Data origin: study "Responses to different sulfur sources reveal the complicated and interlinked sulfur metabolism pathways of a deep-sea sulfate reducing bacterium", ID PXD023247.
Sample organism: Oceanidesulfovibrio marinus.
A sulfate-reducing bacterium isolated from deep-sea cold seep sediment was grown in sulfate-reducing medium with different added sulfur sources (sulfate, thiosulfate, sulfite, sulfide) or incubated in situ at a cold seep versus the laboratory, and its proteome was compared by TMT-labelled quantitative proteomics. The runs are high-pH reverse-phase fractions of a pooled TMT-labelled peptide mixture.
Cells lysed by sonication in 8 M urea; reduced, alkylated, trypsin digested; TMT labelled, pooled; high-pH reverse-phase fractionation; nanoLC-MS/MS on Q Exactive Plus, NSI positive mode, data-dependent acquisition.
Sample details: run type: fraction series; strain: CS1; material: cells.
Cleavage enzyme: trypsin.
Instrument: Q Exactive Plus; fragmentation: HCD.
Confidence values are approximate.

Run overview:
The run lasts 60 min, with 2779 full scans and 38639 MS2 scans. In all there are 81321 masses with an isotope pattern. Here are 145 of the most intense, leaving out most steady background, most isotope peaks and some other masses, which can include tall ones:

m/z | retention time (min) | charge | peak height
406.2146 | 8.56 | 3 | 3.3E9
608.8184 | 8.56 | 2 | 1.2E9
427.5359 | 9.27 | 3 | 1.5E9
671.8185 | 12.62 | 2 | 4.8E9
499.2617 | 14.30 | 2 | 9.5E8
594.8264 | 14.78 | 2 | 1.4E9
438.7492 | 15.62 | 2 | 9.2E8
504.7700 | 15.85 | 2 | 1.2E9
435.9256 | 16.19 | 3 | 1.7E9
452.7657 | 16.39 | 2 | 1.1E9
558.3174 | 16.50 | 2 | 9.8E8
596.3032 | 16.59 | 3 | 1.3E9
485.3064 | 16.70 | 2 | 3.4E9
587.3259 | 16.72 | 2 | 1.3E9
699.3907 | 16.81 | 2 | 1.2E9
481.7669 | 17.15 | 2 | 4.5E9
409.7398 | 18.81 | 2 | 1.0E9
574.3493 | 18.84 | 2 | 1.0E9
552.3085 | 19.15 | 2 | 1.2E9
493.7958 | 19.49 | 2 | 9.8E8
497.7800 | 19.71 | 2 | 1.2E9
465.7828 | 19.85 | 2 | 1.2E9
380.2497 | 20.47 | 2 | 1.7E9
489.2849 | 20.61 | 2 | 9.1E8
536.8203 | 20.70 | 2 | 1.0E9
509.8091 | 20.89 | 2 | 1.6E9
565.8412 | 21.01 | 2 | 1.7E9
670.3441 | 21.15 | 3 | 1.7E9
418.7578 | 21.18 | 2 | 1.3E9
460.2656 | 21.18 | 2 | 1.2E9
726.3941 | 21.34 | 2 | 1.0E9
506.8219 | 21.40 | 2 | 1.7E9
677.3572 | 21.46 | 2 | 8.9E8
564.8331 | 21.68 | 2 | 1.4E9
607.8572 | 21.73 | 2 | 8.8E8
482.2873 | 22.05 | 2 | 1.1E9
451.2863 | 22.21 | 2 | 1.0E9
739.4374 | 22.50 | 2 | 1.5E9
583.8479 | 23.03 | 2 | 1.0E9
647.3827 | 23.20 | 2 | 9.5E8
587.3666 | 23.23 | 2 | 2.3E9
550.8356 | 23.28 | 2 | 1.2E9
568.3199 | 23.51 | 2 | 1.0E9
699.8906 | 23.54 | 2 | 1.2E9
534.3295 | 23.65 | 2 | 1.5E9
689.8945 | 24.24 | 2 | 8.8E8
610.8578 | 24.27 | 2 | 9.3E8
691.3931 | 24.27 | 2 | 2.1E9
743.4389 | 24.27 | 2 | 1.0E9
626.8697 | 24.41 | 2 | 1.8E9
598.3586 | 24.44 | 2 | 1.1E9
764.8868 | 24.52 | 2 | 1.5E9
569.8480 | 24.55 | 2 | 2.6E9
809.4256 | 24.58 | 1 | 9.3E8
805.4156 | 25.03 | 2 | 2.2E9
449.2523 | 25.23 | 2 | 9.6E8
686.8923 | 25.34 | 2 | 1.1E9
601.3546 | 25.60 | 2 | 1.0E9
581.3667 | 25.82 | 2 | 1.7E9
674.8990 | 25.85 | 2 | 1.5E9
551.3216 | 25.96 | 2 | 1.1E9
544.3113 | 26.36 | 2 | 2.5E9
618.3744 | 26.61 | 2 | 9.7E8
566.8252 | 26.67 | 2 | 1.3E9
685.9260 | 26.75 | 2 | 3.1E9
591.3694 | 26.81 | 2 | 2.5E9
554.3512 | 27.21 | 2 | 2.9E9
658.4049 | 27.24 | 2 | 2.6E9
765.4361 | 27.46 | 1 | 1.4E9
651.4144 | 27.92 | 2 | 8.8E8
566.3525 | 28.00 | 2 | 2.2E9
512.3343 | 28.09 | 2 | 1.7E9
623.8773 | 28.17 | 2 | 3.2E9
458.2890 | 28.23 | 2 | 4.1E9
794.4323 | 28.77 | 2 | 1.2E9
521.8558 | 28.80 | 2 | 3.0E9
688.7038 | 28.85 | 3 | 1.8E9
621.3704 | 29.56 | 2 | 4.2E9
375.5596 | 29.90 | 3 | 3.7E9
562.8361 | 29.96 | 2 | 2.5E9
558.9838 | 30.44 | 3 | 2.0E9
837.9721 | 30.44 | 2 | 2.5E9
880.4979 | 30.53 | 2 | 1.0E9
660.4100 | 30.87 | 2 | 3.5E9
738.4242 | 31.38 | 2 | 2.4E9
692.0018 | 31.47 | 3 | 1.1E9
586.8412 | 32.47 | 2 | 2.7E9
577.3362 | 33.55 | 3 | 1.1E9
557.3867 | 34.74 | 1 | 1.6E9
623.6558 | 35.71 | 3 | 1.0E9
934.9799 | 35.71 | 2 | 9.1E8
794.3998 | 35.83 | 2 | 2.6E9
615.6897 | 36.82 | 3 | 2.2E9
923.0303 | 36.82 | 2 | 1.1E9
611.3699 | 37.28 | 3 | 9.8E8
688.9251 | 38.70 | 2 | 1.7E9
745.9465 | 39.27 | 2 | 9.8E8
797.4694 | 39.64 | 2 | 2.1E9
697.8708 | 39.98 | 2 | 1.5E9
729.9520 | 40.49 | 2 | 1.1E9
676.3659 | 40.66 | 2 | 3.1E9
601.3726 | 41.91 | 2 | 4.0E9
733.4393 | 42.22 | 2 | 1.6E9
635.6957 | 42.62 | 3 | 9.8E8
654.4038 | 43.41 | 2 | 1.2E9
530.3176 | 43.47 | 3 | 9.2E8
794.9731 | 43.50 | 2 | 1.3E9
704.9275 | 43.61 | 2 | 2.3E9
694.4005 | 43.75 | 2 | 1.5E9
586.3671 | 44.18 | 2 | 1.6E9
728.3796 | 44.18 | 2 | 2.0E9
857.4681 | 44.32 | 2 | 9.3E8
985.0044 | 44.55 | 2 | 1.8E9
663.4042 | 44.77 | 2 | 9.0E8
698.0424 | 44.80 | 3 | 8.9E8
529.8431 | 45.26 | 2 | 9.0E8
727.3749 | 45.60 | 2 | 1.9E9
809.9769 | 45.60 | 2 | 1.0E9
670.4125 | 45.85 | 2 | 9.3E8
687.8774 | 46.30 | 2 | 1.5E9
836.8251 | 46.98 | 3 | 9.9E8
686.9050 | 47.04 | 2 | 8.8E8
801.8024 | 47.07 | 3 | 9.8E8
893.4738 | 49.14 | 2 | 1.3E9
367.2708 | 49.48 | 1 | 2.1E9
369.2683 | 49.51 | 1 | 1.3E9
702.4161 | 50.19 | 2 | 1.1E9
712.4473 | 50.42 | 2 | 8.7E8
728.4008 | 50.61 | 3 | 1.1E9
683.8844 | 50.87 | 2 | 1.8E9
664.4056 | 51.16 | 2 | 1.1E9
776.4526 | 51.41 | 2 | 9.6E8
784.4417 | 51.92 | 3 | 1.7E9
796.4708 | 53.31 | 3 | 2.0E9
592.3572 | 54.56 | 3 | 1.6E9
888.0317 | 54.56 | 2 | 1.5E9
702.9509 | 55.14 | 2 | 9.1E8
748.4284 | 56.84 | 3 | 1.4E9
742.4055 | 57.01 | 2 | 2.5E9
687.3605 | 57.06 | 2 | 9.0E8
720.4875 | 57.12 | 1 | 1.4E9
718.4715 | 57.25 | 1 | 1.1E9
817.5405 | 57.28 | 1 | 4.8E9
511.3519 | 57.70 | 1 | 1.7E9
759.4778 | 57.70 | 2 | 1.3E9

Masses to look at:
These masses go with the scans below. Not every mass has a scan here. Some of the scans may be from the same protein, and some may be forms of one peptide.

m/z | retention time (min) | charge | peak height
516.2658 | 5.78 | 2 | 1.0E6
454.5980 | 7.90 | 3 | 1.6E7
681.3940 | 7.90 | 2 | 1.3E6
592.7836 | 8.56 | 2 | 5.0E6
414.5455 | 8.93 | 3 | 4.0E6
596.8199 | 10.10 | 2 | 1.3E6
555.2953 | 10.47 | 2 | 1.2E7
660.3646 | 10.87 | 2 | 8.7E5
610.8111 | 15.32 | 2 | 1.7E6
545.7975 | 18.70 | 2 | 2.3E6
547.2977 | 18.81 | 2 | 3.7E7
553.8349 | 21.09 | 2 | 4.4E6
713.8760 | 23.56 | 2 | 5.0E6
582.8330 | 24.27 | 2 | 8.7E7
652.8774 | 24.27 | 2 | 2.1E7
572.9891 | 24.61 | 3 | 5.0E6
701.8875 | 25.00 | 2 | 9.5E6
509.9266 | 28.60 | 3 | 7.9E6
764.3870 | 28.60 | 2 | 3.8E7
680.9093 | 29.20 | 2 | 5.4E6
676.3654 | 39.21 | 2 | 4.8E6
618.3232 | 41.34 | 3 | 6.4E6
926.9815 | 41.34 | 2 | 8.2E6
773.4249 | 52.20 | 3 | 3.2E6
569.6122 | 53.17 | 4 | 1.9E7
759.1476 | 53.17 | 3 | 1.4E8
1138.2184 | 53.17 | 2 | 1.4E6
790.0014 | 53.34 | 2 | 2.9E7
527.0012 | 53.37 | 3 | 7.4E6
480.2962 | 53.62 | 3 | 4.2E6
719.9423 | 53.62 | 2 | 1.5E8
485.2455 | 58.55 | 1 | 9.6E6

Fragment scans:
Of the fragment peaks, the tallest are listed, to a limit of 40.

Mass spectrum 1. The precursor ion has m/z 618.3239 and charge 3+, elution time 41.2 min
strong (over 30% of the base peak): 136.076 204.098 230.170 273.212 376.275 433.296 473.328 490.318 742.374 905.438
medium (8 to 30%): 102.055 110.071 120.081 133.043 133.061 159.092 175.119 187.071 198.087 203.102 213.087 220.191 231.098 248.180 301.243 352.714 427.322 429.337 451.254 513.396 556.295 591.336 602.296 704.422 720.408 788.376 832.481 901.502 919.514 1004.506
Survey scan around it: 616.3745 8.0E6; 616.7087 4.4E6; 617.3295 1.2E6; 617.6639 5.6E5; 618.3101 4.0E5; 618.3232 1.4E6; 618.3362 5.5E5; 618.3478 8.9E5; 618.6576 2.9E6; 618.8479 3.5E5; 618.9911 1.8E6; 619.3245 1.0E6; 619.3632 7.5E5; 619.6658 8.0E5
Best match: (+229.16)-YYWYVETEGGK(+229.16), confident
From: Uncharacterized protein (E8L03_00555, A0ABX6NCG7)
Peak labels:
102.055: E immonium
136.076: Y immonium
159.092: W immonium
230.170: intact tag
376.275: y1
433.296: y2
490.318: y3
556.295: b2
720.408: y5
742.374: b3
905.438: b4
1004.506: b5

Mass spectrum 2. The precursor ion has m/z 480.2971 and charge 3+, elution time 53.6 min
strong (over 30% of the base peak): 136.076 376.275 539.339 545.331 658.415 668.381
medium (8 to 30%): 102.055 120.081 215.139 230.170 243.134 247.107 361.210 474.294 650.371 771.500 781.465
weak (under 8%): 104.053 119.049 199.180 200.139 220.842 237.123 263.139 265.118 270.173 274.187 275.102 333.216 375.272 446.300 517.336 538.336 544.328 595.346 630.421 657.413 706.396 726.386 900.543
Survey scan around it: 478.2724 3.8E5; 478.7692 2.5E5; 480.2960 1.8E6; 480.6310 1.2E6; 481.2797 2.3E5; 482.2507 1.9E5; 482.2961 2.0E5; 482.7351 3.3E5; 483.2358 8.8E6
Best match: (+229.16)-MLAILEYK(+229.16), confident
From: Imidazole glycerol phosphate synthase subunit HisH (hisH, A0A6P1ZDC4)
Peak labels:
102.055: E immonium
104.053: M immonium
136.076: Y immonium
215.139: internal LE-28
230.170: intact tag
243.134: internal LE
270.173: y2^2+
333.216: a1
361.210: b1
376.275: y1
446.300: a2
474.294: b2
517.336: a3
539.339: y2
545.331: b3
630.421: a4
650.371: y3-18
658.415: b4
668.381: y3
771.500: b5
781.465: y4
900.543: b6

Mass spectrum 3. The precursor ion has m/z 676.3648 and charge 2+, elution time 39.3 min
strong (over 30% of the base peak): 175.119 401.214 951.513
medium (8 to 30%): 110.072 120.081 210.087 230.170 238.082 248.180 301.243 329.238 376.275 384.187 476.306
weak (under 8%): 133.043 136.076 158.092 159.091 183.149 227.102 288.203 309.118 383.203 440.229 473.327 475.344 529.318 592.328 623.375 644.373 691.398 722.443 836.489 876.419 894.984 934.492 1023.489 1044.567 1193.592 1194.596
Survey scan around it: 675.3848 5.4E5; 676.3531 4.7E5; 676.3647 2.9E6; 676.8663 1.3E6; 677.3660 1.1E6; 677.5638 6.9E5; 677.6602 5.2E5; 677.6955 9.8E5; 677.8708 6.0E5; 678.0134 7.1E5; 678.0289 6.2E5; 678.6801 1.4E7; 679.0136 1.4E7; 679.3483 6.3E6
Best match: (+229.16)-VFFVNDPER, confident
From: GTPase Der (der, A0ABX6NJX6)
Peak labels:
120.081: F immonium
158.092: y1-17
175.119: y1
227.102: internal PE
230.170: intact tag
301.243: a1
329.238: b1
383.203: y3-18
384.187: y3-17
401.214: y3
476.306: b2
623.375: b3
722.443: b4
836.489: b5
876.419: y7
934.492: b6-17
951.513: b6
1023.489: y8

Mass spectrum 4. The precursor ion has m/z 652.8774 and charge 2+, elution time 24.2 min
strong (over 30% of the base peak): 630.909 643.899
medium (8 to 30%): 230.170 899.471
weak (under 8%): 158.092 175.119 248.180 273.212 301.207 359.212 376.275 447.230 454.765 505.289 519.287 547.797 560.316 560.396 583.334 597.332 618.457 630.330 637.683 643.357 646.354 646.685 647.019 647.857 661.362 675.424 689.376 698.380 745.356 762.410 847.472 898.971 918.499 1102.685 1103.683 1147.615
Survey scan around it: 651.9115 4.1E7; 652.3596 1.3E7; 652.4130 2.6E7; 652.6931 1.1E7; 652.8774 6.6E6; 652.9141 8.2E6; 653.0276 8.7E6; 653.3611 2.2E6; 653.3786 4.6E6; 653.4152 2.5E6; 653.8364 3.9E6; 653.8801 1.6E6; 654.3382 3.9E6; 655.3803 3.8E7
Best match: (+229.16)-EVGDDLAK(+229.16), probable
From: HAMP domain-containing protein (E8L03_16160, A0ABX6NL67)
Peak labels:
230.170: intact tag
359.212: b1
376.275: y1
560.396: y3
630.330: b4
675.424: y4
745.356: b5
847.472: y6

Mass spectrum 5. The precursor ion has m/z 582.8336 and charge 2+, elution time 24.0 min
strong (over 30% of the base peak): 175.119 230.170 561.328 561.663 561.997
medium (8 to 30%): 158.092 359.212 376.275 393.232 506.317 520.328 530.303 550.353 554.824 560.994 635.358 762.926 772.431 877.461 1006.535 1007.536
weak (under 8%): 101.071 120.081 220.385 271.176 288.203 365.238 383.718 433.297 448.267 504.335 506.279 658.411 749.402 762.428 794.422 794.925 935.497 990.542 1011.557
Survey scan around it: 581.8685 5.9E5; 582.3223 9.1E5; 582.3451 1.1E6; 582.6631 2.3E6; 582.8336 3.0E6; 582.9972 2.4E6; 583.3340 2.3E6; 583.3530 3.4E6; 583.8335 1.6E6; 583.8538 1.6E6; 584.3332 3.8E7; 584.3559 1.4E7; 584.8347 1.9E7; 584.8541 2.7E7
Best match: (+229.16)-YLENQLR, confident
From: GTPase Der (der, A0ABX6NJX6)
Peak labels:
101.071: Q immonium
158.092: y1-17
175.119: y1
230.170: intact tag
271.176: y2-17
288.203: y2
365.238: a1
393.232: b1
506.317: b2
530.303: y4
635.358: b3
749.402: b4
772.431: y6
877.461: b5
990.542: b6

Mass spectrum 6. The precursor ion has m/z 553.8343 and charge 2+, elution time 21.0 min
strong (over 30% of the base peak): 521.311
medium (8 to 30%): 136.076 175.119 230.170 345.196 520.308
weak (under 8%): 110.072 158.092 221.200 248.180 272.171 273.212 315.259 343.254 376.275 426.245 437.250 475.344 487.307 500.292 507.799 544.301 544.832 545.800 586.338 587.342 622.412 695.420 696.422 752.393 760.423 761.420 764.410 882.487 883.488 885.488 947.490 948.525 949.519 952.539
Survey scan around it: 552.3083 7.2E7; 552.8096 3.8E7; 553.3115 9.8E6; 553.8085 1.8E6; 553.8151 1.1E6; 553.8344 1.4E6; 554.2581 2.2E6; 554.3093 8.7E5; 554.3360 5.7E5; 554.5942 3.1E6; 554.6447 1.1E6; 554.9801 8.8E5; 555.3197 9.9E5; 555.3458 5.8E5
Best match: unassigned

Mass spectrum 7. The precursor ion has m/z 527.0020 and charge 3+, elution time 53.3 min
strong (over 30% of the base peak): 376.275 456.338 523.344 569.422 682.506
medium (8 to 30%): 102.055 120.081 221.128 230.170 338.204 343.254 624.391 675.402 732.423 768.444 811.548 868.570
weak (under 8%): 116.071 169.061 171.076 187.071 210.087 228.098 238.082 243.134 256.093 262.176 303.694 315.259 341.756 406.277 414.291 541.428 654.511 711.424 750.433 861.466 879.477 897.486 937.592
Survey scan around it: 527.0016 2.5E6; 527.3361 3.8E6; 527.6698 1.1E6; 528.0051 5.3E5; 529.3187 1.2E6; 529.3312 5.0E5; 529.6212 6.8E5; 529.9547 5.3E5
Best match: (+229.16)-LLLIEGSTFK(+229.16), confident
From: NADH-quinone oxidoreductase subunit C (E8L03_14950, A0ABX6NKK3)
Peak labels:
102.055: E immonium
120.081: F immonium
169.061: internal EG-18
187.071: internal EG
230.170: intact tag
243.134: internal IE
262.176: y2^2+
303.694: y3-18^2+
315.259: a1
343.254: b1
376.275: y1
456.338: b2
523.344: y2
541.428: a3
569.422: b3
624.391: y3
654.511: a4
682.506: b4
711.424: y4
750.433: y5-18
768.444: y5
811.548: b5
868.570: b6
879.477: y6-18
897.486: y6
937.592: b7-18

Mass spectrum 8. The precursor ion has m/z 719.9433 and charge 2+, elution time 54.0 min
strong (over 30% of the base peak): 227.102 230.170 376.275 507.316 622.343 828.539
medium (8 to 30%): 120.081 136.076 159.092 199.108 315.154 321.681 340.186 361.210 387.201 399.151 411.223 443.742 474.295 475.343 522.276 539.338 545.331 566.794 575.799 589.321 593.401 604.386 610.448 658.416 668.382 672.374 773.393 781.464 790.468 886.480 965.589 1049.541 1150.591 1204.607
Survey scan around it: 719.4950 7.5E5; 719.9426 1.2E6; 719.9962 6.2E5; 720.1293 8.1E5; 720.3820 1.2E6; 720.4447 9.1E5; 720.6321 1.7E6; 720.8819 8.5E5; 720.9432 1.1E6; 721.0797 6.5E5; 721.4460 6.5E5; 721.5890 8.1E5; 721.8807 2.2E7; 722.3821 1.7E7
The same neutral mass as scan 2, in a different charge state and at about the same time. The peaks in common include that scan's b1, b2, b3, b4, y1, y2, y3 and y4.
Best match: (+229.16)-MLAILEYK(+229.16), confident
From: Imidazole glycerol phosphate synthase subunit HisH (hisH, A0A6P1ZDC4)
Peak labels:
136.076: Y immonium
230.170: intact tag
361.210: b1
376.275: y1
474.295: b2
539.338: y2
545.331: b3
658.416: b4
668.382: y3
781.464: y4
965.589: y6

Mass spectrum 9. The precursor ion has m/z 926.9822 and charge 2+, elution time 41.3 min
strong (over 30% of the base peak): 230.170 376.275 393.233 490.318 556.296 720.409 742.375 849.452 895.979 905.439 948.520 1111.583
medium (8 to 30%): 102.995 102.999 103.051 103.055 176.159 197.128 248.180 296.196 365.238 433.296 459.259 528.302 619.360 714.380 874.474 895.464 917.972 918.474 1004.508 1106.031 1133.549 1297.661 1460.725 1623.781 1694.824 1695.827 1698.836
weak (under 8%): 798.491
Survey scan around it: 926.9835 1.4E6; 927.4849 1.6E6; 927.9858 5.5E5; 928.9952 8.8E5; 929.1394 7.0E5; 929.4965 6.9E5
Same neutral mass as scan 1, in a different charge state and at about the same time. Recurring here: that scan's b2, b3, b4, b5, y1, y2, y3 and y5.
Best match: (+229.16)-YYWYVETEGGK(+229.16), confident
From: Uncharacterized protein (E8L03_00555, A0ABX6NCG7)
Peak labels:
230.170: intact tag
365.238: a1
376.275: y1
393.233: b1
433.296: y2
490.318: y3
528.302: a2
556.296: b2
619.360: y4
714.380: a3
720.409: y5
742.375: b3
849.452: y6
905.439: b4
917.972: parent-18^2+
918.474: parent-18^2+ isotope
948.520: y7
1004.508: b5
1111.583: y8
1133.549: b6
1297.661: y9
1460.725: y10

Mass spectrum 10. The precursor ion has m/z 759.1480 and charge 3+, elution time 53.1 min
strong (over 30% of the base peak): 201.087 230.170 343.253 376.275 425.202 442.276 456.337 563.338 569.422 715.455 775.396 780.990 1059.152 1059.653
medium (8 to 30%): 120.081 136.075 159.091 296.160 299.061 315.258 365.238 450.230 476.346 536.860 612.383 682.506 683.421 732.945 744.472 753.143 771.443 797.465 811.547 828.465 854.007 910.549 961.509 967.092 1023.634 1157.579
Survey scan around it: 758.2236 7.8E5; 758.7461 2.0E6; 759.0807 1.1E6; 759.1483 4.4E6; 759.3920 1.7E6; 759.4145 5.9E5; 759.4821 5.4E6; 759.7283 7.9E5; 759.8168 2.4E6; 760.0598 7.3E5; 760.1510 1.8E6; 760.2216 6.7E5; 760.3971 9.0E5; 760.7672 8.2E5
Compared with scan 7, this peptide measures about 696.44 Da heavier. Shared peaks include that scan's b1, b2, b3, b4, b5 and y1.
Best match: (+229.16)-LLLIEGSTFK(+229.16)PLEK(+229.16), confident
From: NADH-quinone oxidoreductase subunit C (E8L03_14950, A0ABX6NKK3)
Peak labels:
120.081: F immonium
230.170: intact tag
315.258: a1
343.253: b1
376.275: y1
456.337: b2
536.860: y5^2+
569.422: b3
682.506: b4
715.455: y4
732.945: y9^2+
753.143: parent-18^3+
780.990: b10^2+
797.465: y10^2+
811.547: b5
854.007: y11^2+
910.549: y12^2+
967.092: y13^2+
Further peaks fit a co-eluting peptide: (+229.16)-VVDVEGPM(+15.99)GWDYAAVPLGR (3+), giving y4 442.276, y6 612.383, y7 683.421, b5 771.443, b6 828.465, y9 961.509

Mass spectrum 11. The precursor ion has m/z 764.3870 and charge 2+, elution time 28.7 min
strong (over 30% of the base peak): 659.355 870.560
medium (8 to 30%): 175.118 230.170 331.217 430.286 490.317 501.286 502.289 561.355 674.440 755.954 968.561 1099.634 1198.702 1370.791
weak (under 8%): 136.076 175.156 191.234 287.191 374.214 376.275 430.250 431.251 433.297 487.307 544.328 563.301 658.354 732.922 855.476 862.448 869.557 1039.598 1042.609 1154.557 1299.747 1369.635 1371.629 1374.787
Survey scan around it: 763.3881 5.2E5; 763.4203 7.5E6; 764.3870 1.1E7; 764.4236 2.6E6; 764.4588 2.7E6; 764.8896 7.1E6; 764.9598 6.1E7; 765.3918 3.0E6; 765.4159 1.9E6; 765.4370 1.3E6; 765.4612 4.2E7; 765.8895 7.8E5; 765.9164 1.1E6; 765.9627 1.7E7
Best match: (+229.16)-GFEAEVYEQAR, probable
From: GTPase Der (der, A0ABX6NJX6)
Peak labels:
136.076: Y immonium
175.118: y1
230.170: intact tag
287.191: b1
374.214: y3
563.301: b3
862.448: b6
1154.557: b8

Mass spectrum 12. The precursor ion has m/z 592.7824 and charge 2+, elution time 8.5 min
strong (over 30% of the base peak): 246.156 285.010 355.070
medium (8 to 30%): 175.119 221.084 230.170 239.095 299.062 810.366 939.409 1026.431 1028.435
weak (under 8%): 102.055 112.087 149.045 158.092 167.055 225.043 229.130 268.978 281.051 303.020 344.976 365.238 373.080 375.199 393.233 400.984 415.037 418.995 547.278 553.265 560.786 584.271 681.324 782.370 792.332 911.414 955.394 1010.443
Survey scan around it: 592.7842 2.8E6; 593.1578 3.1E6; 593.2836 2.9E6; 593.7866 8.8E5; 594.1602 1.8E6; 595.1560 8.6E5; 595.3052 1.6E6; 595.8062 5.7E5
Best match: (+229.16)-YC(+57.02)QEEAR, confident
From: Imidazole glycerol phosphate synthase subunit HisH (hisH, A0A6P1ZDC4)
Peak labels:
102.055: E immonium
112.087: R-17 immonium
158.092: y1-17
175.119: y1
229.130: y2-17
230.170: intact tag
246.156: y2
365.238: a1
375.199: y3
393.233: b1
553.265: b2
584.271: parent-17^2+
681.324: b3
782.370: a4
792.332: y6
810.366: b4
911.414: a5
939.409: b5
1010.443: b6

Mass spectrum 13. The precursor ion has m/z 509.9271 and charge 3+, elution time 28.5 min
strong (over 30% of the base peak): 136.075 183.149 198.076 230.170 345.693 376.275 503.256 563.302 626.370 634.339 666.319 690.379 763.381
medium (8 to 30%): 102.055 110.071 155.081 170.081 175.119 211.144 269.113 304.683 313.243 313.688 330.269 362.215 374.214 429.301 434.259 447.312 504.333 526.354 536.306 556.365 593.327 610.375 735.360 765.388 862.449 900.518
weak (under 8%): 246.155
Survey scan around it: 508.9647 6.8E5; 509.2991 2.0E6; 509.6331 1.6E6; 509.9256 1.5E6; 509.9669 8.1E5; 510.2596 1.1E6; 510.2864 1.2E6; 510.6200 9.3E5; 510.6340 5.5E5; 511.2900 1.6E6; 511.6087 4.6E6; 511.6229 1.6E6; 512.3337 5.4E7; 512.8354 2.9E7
The same neutral mass as scan 11, in a different charge state and at about the same time. The peaks in common include scan 11's b3, b6, y1 and y3.
Best match: (+229.16)-GFEAEVYEQAR, confident
From: GTPase Der (der, A0ABX6NJX6)
Peak labels:
102.055: E immonium
136.075: Y immonium
175.119: y1
230.170: intact tag
246.155: y2
374.214: y3
434.259: b2
503.256: y4
563.302: b3
634.339: b4
666.319: y5
763.381: b5
765.388: y6
862.449: b6

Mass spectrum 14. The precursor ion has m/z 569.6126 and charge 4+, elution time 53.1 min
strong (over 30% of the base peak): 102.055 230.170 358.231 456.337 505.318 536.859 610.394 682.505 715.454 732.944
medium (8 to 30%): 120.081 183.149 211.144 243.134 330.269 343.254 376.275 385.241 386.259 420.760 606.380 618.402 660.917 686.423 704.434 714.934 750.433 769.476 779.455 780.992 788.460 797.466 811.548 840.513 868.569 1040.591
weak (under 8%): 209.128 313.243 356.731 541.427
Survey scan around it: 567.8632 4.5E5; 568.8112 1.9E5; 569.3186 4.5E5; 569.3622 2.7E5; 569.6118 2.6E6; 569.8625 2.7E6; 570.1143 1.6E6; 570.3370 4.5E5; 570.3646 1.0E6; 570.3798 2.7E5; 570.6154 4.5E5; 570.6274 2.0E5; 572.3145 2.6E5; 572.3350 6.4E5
Same neutral mass as scan 10, at another charge and at about the same time. Recurring here: scan 10's b4, b5, b10^2+, y1, y4, y5^2+, y9^2+ and y10^2+.
Best match: (+229.16)-LLLIEGSTFK(+229.16)PLEK(+229.16), confident
From: NADH-quinone oxidoreductase subunit C (E8L03_14950, A0ABX6NKK3)
Peak labels:
102.055: E immonium
120.081: F immonium
183.149: internal PL-28
211.144: internal PL
230.170: intact tag
243.134: internal IE
343.254: b1
358.231: y4^2+
376.275: y1
456.337: b2
505.318: y2
536.859: y5^2+
541.427: a3
606.380: internal TFK(+229.16)
610.394: y6^2+
618.402: y3
660.917: y7^2+
682.505: b4
704.434: y8^2+
715.454: y4
732.944: y9^2+
780.992: b10^2+
788.460: y10-18^2+
797.466: y10^2+
811.548: b5
868.569: b6

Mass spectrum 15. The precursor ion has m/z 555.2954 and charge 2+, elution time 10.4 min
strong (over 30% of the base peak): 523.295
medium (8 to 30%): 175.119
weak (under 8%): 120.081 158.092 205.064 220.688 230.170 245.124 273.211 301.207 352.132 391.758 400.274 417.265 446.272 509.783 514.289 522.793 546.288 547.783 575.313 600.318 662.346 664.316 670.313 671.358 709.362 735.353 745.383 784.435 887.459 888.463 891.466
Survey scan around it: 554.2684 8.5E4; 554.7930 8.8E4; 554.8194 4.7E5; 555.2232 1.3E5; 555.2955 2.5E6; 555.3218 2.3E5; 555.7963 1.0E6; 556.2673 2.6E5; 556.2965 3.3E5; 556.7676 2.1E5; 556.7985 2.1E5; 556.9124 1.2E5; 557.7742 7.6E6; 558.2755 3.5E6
Best match: (+229.16)-AM(+15.99)SEALSR, confident
From: GTPase Der (der, A0ABX6NJX6)
Peak labels:
158.092: y1-17
175.119: y1
230.170: intact tag
245.124: y2-17
273.211: a1
301.207: b1
446.272: y4
523.295: parent-64^2+
546.288: parent-18^2+
575.313: y5
600.318: b4-64
662.346: y6
664.316: b4
671.358: b5-64
735.353: b5
745.383: y7-64
784.435: b6-64

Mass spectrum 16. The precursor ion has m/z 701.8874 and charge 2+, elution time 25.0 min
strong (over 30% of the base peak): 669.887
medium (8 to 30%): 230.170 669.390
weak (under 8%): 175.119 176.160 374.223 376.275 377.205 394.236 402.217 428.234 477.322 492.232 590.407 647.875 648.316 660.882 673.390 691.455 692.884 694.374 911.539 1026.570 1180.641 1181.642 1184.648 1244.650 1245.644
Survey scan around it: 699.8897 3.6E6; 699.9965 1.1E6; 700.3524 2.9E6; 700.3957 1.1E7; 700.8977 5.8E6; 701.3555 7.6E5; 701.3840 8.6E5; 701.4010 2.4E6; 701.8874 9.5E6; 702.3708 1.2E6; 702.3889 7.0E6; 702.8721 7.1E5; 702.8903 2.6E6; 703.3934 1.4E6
Best match: (+229.16)-M(+15.99)DGYTLTK(+229.16), probable
From: Chemotaxis protein CheV (DQK91_09895, A0A6P1ZGT1)
Peak labels:
230.170: intact tag
376.275: y1
377.205: b1
428.234: b2-64
477.322: y2
492.232: b2
590.407: y3
648.316: b4-64
669.887: parent-64^2+
691.455: y4
692.884: parent-18^2+
911.539: y6
1026.570: y7

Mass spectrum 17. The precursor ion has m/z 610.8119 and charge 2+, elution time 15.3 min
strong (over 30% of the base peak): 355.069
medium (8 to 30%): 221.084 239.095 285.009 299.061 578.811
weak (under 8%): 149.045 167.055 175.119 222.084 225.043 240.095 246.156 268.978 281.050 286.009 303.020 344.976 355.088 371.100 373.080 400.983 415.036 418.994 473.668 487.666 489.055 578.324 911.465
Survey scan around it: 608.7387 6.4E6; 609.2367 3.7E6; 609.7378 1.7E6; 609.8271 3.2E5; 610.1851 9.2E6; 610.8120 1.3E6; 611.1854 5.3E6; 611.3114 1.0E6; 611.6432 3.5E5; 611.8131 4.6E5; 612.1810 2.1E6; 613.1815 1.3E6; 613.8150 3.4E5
Best match: (+229.16)-EGM(+15.99)SPLDAR, probable
From: GTPase Der (der, A0ABX6NJX6)
Peak labels:
175.119: y1
246.156: y2
578.811: parent-64^2+
911.465: b7-64

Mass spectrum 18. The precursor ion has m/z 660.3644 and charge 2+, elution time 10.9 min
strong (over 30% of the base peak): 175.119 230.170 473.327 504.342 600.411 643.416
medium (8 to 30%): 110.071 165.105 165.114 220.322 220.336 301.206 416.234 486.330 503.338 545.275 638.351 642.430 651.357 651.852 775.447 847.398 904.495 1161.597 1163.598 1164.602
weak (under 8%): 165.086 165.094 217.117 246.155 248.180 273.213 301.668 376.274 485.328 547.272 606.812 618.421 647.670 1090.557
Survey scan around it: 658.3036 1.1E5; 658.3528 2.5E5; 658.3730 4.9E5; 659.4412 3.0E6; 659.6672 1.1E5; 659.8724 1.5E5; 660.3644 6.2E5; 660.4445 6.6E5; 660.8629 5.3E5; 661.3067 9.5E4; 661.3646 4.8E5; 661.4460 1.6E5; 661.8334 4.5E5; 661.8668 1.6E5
Best match: (+229.16)-ADENSTPK(+229.16), likely
From: DUF1844 domain-containing protein (DQK91_03335, A0A6P1ZJ41), if the peptide is right
Peak labels:
230.170: intact tag
273.213: a1
301.206: b1
376.274: y1
416.234: b2
473.327: y2
545.275: b3
651.357: parent-18^2+
651.852: parent-17^2+
775.447: y5
847.398: b6
904.495: y6

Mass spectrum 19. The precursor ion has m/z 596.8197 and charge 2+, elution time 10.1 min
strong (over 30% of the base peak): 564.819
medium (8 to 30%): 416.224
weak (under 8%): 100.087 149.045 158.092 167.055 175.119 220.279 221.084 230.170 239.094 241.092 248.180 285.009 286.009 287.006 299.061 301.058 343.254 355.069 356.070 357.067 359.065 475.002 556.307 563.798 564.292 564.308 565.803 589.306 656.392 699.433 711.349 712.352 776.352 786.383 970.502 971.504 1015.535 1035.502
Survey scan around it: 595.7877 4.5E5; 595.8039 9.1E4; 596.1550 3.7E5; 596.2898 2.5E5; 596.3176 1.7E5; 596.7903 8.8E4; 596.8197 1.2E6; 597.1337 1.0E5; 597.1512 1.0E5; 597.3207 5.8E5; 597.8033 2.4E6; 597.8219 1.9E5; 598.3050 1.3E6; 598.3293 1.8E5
Best match: (+229.16)-LNAQQSM(+15.99)R, possible
From: HAMP domain-containing protein (E8L03_16160, A0ABX6NL67), if the peptide is right
Peak labels:
158.092: y1-17
175.119: y1
230.170: intact tag
343.254: b1
564.819: parent-64^2+
656.392: b4
786.383: y7-64

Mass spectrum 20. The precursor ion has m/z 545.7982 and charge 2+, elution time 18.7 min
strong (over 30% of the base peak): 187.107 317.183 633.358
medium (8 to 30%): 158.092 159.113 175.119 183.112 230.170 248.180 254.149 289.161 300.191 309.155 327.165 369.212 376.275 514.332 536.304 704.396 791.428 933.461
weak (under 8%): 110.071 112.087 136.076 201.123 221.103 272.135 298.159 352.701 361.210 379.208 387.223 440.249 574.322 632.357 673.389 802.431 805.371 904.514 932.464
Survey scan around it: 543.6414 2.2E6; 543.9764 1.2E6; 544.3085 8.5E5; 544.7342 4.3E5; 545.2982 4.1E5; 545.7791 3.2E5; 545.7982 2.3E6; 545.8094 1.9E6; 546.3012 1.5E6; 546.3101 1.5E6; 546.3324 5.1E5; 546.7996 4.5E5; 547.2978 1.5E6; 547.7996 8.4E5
Best match: (+229.16)-MVNVEGGR, likely
From: HAMP domain-containing protein (E8L03_16160, A0ABX6NL67), if the peptide is right
Peak labels:
112.087: R-17 immonium
158.092: y1-17
175.119: y1
230.170: intact tag
272.135: y3-17
289.161: y3
361.210: b1
574.322: b3
673.389: b4
802.431: b5

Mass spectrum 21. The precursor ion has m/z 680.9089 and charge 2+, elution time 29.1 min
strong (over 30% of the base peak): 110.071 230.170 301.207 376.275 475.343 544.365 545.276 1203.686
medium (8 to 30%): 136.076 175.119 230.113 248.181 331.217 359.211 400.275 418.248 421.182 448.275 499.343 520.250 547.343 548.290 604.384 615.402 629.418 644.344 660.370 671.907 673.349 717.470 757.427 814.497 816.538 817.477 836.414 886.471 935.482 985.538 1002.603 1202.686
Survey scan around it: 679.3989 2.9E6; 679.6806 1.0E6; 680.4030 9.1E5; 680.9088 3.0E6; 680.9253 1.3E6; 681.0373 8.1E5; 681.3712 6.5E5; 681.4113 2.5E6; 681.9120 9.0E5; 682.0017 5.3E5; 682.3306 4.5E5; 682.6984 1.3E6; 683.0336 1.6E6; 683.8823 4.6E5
Best match: (+229.16)-EGEVIEVK(+229.16), confident
From: Phosphoribosyltransferase (DQK91_16035, A0A6P1ZDC2)
Peak labels:
230.170: intact tag
331.217: a1
359.211: b1
376.275: y1
475.343: y2
545.276: b3
604.384: y3
644.344: b4
671.907: parent-18^2+
717.470: y4
757.427: b5
816.538: y5
886.471: b6
985.538: b7
1002.603: y7
Further peaks fit a co-eluting peptide: (+229.16)-AFVQAAPAK(+229.16) (2+), giving b2 448.275, y3 544.365, b3 547.343, y4 615.402, y6 814.497, b6 817.477

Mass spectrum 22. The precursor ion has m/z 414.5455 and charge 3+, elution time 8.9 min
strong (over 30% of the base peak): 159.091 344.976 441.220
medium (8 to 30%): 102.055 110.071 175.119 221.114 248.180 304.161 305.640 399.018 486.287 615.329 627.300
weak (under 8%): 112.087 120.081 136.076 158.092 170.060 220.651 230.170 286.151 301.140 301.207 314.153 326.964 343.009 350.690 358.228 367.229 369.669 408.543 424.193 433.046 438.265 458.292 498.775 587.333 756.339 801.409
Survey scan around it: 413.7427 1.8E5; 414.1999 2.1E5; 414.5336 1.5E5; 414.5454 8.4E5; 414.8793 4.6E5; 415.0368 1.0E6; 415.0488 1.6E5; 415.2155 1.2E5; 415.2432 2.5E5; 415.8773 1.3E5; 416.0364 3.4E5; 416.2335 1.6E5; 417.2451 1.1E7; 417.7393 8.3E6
Best match: (+229.16)-QGAEWHER, confident
From: NADH-quinone oxidoreductase subunit C (E8L03_14950, A0ABX6NKK3)
Peak labels:
102.055: E immonium
110.071: H immonium
112.087: R-17 immonium
158.092: y1-17
159.091: W immonium
175.119: y1
221.114: y3^2+
230.170: intact tag
286.151: y2-18
304.161: y2
305.640: y4-17^2+
314.153: y4^2+
358.228: b1
369.669: y5-18^2+
408.543: parent-18^3+
424.193: y3-17
441.220: y3
458.292: a3
486.287: b3
587.333: a4
615.329: b4
627.300: y4
756.339: y5
801.409: b5

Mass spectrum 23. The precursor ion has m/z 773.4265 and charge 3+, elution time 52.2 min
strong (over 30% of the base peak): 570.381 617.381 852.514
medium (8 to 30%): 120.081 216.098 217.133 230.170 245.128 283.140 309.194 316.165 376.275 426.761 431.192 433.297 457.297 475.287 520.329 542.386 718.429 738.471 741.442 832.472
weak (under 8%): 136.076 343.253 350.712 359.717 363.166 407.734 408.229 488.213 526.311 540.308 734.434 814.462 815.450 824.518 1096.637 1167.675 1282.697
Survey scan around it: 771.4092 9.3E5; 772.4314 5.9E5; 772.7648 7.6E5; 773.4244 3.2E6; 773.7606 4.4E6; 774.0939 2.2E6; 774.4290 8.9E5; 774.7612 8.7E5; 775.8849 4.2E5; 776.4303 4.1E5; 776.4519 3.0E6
Best match: (+229.16)-LNIPANPFADGFNTPSGK(+229.16), confident
From: Molybdopterin oxidoreductase family protein (E8L03_08020, A0ABX6NGJ2)
Peak labels:
120.081: F immonium
216.098: internal NT
217.133: internal PF-28
230.170: intact tag
245.128: internal PF
283.140: internal PAN
309.194: y4^2+
316.165: internal PFA
343.253: b1
350.712: y5-18^2+
359.717: y5^2+
363.166: internal FNT
376.275: y1
407.734: y6-18^2+
408.229: y6-17^2+
431.192: internal PFAD
433.297: y2
457.297: b2
488.213: internal PFADG
520.329: y3
542.386: a3
570.381: b3
617.381: y4
718.429: y5
738.471: b5
814.462: y6-18
815.450: y6-17
824.518: a6
832.472: y6
852.514: b6
1096.637: b8
1167.675: b9
1282.697: b10

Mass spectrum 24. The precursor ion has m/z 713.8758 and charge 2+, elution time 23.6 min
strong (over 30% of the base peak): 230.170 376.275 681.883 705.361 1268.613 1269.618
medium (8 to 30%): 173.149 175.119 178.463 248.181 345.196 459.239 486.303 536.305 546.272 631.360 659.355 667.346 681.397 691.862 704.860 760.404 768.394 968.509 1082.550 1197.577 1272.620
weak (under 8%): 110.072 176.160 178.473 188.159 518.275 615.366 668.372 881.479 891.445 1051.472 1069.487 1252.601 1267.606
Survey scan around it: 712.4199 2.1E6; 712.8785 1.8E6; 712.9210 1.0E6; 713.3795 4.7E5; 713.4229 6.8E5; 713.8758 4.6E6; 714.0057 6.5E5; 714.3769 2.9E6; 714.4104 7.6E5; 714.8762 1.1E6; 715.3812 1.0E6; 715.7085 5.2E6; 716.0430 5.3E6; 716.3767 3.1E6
Best match: (+229.16)-DNSITMC(+57.02)K(+229.16), confident
From: Uncharacterized protein (E8L03_00555, A0ABX6NCG7)
Peak labels:
230.170: intact tag
345.196: b1
376.275: y1
459.239: b2
518.275: a3
536.305: y2
546.272: b3
631.360: a4
659.355: b4
667.346: y3
705.361: parent-17^2+
760.404: b5
768.394: y4
881.479: y5
891.445: b6
968.509: y6
1051.472: b7
1082.550: y7

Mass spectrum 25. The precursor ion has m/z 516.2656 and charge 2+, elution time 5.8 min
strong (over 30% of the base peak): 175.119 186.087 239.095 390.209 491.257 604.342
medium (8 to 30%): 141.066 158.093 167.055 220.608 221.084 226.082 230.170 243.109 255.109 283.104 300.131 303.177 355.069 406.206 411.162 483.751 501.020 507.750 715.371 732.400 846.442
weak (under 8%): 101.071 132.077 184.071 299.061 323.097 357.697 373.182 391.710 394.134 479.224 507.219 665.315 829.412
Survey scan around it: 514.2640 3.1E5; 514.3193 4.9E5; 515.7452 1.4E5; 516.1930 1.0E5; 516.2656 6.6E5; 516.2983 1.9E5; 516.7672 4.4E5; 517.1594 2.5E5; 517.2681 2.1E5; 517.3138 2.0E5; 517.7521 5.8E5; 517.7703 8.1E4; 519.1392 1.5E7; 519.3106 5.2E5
Best match: GGANQLTSQR, confident
From: Molybdopterin oxidoreductase family protein (E8L03_08020, A0ABX6NGJ2)
Peak labels:
101.071: Q immonium
158.093: a3
175.119: y1
186.087: b3
243.109: internal NQ
283.104: b4-17
300.131: b4
303.177: y2
357.697: y6-18^2+
373.182: y3-17
390.209: y3
411.162: b5-17
491.257: y4
507.750: parent-17^2+
604.342: y5
715.371: y6-17
732.400: y6
829.412: y7-17
846.442: y7

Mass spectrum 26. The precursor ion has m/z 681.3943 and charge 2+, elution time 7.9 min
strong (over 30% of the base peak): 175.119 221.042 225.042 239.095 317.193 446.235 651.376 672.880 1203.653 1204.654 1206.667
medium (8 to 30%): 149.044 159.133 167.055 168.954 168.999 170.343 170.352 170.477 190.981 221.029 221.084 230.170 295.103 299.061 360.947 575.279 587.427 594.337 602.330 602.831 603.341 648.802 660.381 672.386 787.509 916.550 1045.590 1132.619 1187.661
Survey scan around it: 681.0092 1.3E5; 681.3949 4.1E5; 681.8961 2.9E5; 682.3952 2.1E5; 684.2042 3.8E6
Best match: (+229.16)-K(+229.16)AEEEAAR, confident
From: NADH-quinone oxidoreductase subunit C (E8L03_14950, A0ABX6NKK3)
Peak labels:
175.119: y1
230.170: intact tag
317.193: y3
446.235: y4
575.279: y5
587.427: b1
594.337: b7^2+
672.386: parent-18^2+
672.880: parent-17^2+
787.509: b3
916.550: b4
1045.590: b5
1187.661: b7

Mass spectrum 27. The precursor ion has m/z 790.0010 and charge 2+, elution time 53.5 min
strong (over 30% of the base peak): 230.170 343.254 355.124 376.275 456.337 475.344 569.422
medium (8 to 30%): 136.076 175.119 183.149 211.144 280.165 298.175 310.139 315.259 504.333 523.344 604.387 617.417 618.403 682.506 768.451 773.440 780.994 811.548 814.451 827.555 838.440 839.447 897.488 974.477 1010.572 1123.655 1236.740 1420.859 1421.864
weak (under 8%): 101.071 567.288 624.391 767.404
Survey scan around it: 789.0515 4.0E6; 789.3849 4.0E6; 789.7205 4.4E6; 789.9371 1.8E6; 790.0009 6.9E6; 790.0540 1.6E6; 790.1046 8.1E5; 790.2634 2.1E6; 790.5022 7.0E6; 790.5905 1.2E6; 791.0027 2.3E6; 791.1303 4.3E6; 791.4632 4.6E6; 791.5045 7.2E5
Same neutral mass as scan 7, at another charge and at about the same time. Recurring here: scan 7's b3, b4, b5, y1, y2, y3, y5 and y6.
Best match: (+229.16)-LLLIEGSTFK(+229.16), confident
From: NADH-quinone oxidoreductase subunit C (E8L03_14950, A0ABX6NKK3)
Peak labels:
230.170: intact tag
315.259: a1
343.254: b1
376.275: y1
456.337: b2
523.344: y2
569.422: b3
624.391: y3
682.506: b4
768.451: y5
780.994: parent-18^2+
811.548: b5
897.488: y6
1010.572: y7
1123.655: y8
1236.740: y9

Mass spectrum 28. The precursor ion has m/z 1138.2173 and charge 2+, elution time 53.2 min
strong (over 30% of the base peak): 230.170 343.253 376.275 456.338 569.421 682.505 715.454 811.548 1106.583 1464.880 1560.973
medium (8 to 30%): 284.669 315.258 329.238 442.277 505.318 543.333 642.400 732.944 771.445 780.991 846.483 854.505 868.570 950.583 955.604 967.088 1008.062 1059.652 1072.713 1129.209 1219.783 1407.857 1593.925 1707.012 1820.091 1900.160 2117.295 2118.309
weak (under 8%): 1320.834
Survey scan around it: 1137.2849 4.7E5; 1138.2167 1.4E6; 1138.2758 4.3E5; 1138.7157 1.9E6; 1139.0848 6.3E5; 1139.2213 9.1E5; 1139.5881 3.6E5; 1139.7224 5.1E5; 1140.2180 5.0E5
The same neutral mass as scan 14, in a different charge state and at about the same time. The peaks in common include scan 14's b4, b5, b6, b10^2+, y1, y2, y4 and y9^2+.
Best match: (+229.16)-LLLIEGSTFK(+229.16)PLEK(+229.16), confident
From: NADH-quinone oxidoreductase subunit C (E8L03_14950, A0ABX6NKK3)
Peak labels:
230.170: intact tag
315.258: a1
343.253: b1
376.275: y1
456.338: b2
505.318: y2
569.421: b3
682.505: b4
715.454: y4
732.944: y9^2+
780.991: b10^2+
811.548: b5
868.570: b6
950.583: b13^2+
955.604: b7
967.088: y13^2+
1072.713: y5
1129.209: parent-18^2+
1219.783: y6
1320.834: y7
1407.857: y8
1464.880: y9
1560.973: b10
1593.925: y10
1707.012: y11
1820.091: y12
1900.160: b13

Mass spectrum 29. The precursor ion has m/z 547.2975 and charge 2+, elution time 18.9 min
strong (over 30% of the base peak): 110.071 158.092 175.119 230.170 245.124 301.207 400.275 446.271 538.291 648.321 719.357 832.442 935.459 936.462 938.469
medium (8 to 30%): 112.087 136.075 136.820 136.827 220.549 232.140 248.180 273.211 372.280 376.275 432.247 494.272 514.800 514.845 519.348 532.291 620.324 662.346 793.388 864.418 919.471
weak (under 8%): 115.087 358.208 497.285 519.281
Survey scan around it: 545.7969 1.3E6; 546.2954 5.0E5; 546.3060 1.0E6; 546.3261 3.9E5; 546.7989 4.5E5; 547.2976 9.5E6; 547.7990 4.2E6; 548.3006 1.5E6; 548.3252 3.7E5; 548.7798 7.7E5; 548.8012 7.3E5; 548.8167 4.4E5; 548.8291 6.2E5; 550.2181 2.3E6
Against scan 15, the neutral mass is about 16.00 Da lighter. The peaks in common include scan 15's b1, y1, y4 and y6. Moved by the same mass: scan 15's b4 to 648.321, b5 to 719.357.
Best match: (+229.16)-AMSEALSR, confident
From: GTPase Der (der, A0ABX6NJX6)
Peak labels:
112.087: R-17 immonium
158.092: y1-17
175.119: y1
230.170: intact tag
245.124: y2-17
273.211: a1
301.207: b1
358.208: y3-17
432.247: b2
446.271: y4
519.281: b3
538.291: parent-18^2+
620.324: a4
648.321: b4
662.346: y6
719.357: b5
793.388: y7
832.442: b6
919.471: b7

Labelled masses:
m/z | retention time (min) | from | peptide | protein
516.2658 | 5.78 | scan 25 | GGANQLTSQR | Molybdopterin oxidoreductase family protein (A0ABX6NGJ2)
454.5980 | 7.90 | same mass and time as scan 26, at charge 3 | (+229.16)-K(+229.16)AEEEAAR | NADH-quinone oxidoreductase subunit C (A0ABX6NKK3)
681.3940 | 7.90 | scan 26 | (+229.16)-K(+229.16)AEEEAAR | NADH-quinone oxidoreductase subunit C (A0ABX6NKK3)
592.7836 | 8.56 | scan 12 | (+229.16)-YC(+57.02)QEEAR | hisH
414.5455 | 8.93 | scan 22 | (+229.16)-QGAEWHER | NADH-quinone oxidoreductase subunit C (A0ABX6NKK3)
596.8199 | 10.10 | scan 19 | (+229.16)-LNAQQSM(+15.99)R (uncertain) | HAMP domain-containing protein (A0ABX6NL67), if the peptide is right
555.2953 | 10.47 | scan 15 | (+229.16)-AM(+15.99)SEALSR | der
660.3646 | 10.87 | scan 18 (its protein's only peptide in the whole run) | (+229.16)-ADENSTPK(+229.16) (uncertain) | DUF1844 domain-containing protein (A0A6P1ZJ41), if the peptide is right (rests on one peptide)
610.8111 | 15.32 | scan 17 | (+229.16)-EGM(+15.99)SPLDAR | der
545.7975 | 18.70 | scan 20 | (+229.16)-MVNVEGGR (uncertain) | HAMP domain-containing protein (A0ABX6NL67), if the peptide is right
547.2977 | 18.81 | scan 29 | (+229.16)-AMSEALSR | der
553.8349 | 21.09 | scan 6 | unlabelled | -
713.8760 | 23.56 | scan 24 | (+229.16)-DNSITMC(+57.02)K(+229.16) | Uncharacterized protein (A0ABX6NCG7)
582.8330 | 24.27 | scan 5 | (+229.16)-YLENQLR | der
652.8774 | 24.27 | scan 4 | (+229.16)-EVGDDLAK(+229.16) | HAMP domain-containing protein (A0ABX6NL67)
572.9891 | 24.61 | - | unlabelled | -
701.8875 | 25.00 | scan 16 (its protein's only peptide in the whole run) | (+229.16)-M(+15.99)DGYTLTK(+229.16) | Chemotaxis protein CheV (A0A6P1ZGT1) (rests on one peptide)
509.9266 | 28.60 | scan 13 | (+229.16)-GFEAEVYEQAR | der
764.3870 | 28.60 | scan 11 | (+229.16)-GFEAEVYEQAR | der
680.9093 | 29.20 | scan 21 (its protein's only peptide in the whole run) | (+229.16)-EGEVIEVK(+229.16) | Phosphoribosyltransferase (A0A6P1ZDC2) (rests on one peptide)
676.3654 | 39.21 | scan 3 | (+229.16)-VFFVNDPER | der
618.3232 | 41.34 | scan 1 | (+229.16)-YYWYVETEGGK(+229.16) | Uncharacterized protein (A0ABX6NCG7)
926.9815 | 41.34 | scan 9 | (+229.16)-YYWYVETEGGK(+229.16) | Uncharacterized protein (A0ABX6NCG7)
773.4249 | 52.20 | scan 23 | (+229.16)-LNIPANPFADGFNTPSGK(+229.16) | Molybdopterin oxidoreductase family protein (A0ABX6NGJ2)
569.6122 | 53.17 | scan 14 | (+229.16)-LLLIEGSTFK(+229.16)PLEK(+229.16) | NADH-quinone oxidoreductase subunit C (A0ABX6NKK3)
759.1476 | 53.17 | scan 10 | (+229.16)-LLLIEGSTFK(+229.16)PLEK(+229.16) | NADH-quinone oxidoreductase subunit C (A0ABX6NKK3)
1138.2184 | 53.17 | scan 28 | (+229.16)-LLLIEGSTFK(+229.16)PLEK(+229.16) | NADH-quinone oxidoreductase subunit C (A0ABX6NKK3)
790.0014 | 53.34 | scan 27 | (+229.16)-LLLIEGSTFK(+229.16) | NADH-quinone oxidoreductase subunit C (A0ABX6NKK3)
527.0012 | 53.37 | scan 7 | (+229.16)-LLLIEGSTFK(+229.16) | NADH-quinone oxidoreductase subunit C (A0ABX6NKK3)
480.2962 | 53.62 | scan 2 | (+229.16)-MLAILEYK(+229.16) | hisH
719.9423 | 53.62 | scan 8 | (+229.16)-MLAILEYK(+229.16) | hisH
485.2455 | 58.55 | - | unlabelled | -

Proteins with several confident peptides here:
- Scans 1, 9 and 24: 2 peptides of Uncharacterized protein (E8L03_00555, A0ABX6NCG7). These scans cover residues 89-96 and 120-130 of its 171 residues.
- Scans 2, 8 and 12: 2 peptides of Imidazole glycerol phosphate synthase subunit HisH (hisH, A0A6P1ZDC4). These scans cover residues 1-8 and 205-211 of its 213 residues.
- Scans 3, 5, 11, 13, 15, 17 and 29: 5 peptides of GTPase Der (der, A0ABX6NJX6). These scans cover residues 84-94, 111-119, 403-410, 437-445 and 453-459 of its 481 residues.
- Scans 7, 10, 14, 22, 26, 27 and 28: 4 peptides of NADH-quinone oxidoreductase subunit C (E8L03_14950, A0ABX6NKK3). These scans cover residues 151-158, 177-190 and 240-247 of its 265 residues.
- Scans 23 and 25: 2 peptides of Molybdopterin oxidoreductase family protein (E8L03_08020, A0ABX6NGJ2). These scans cover residues 507-524 and 643-652 of its 673 residues.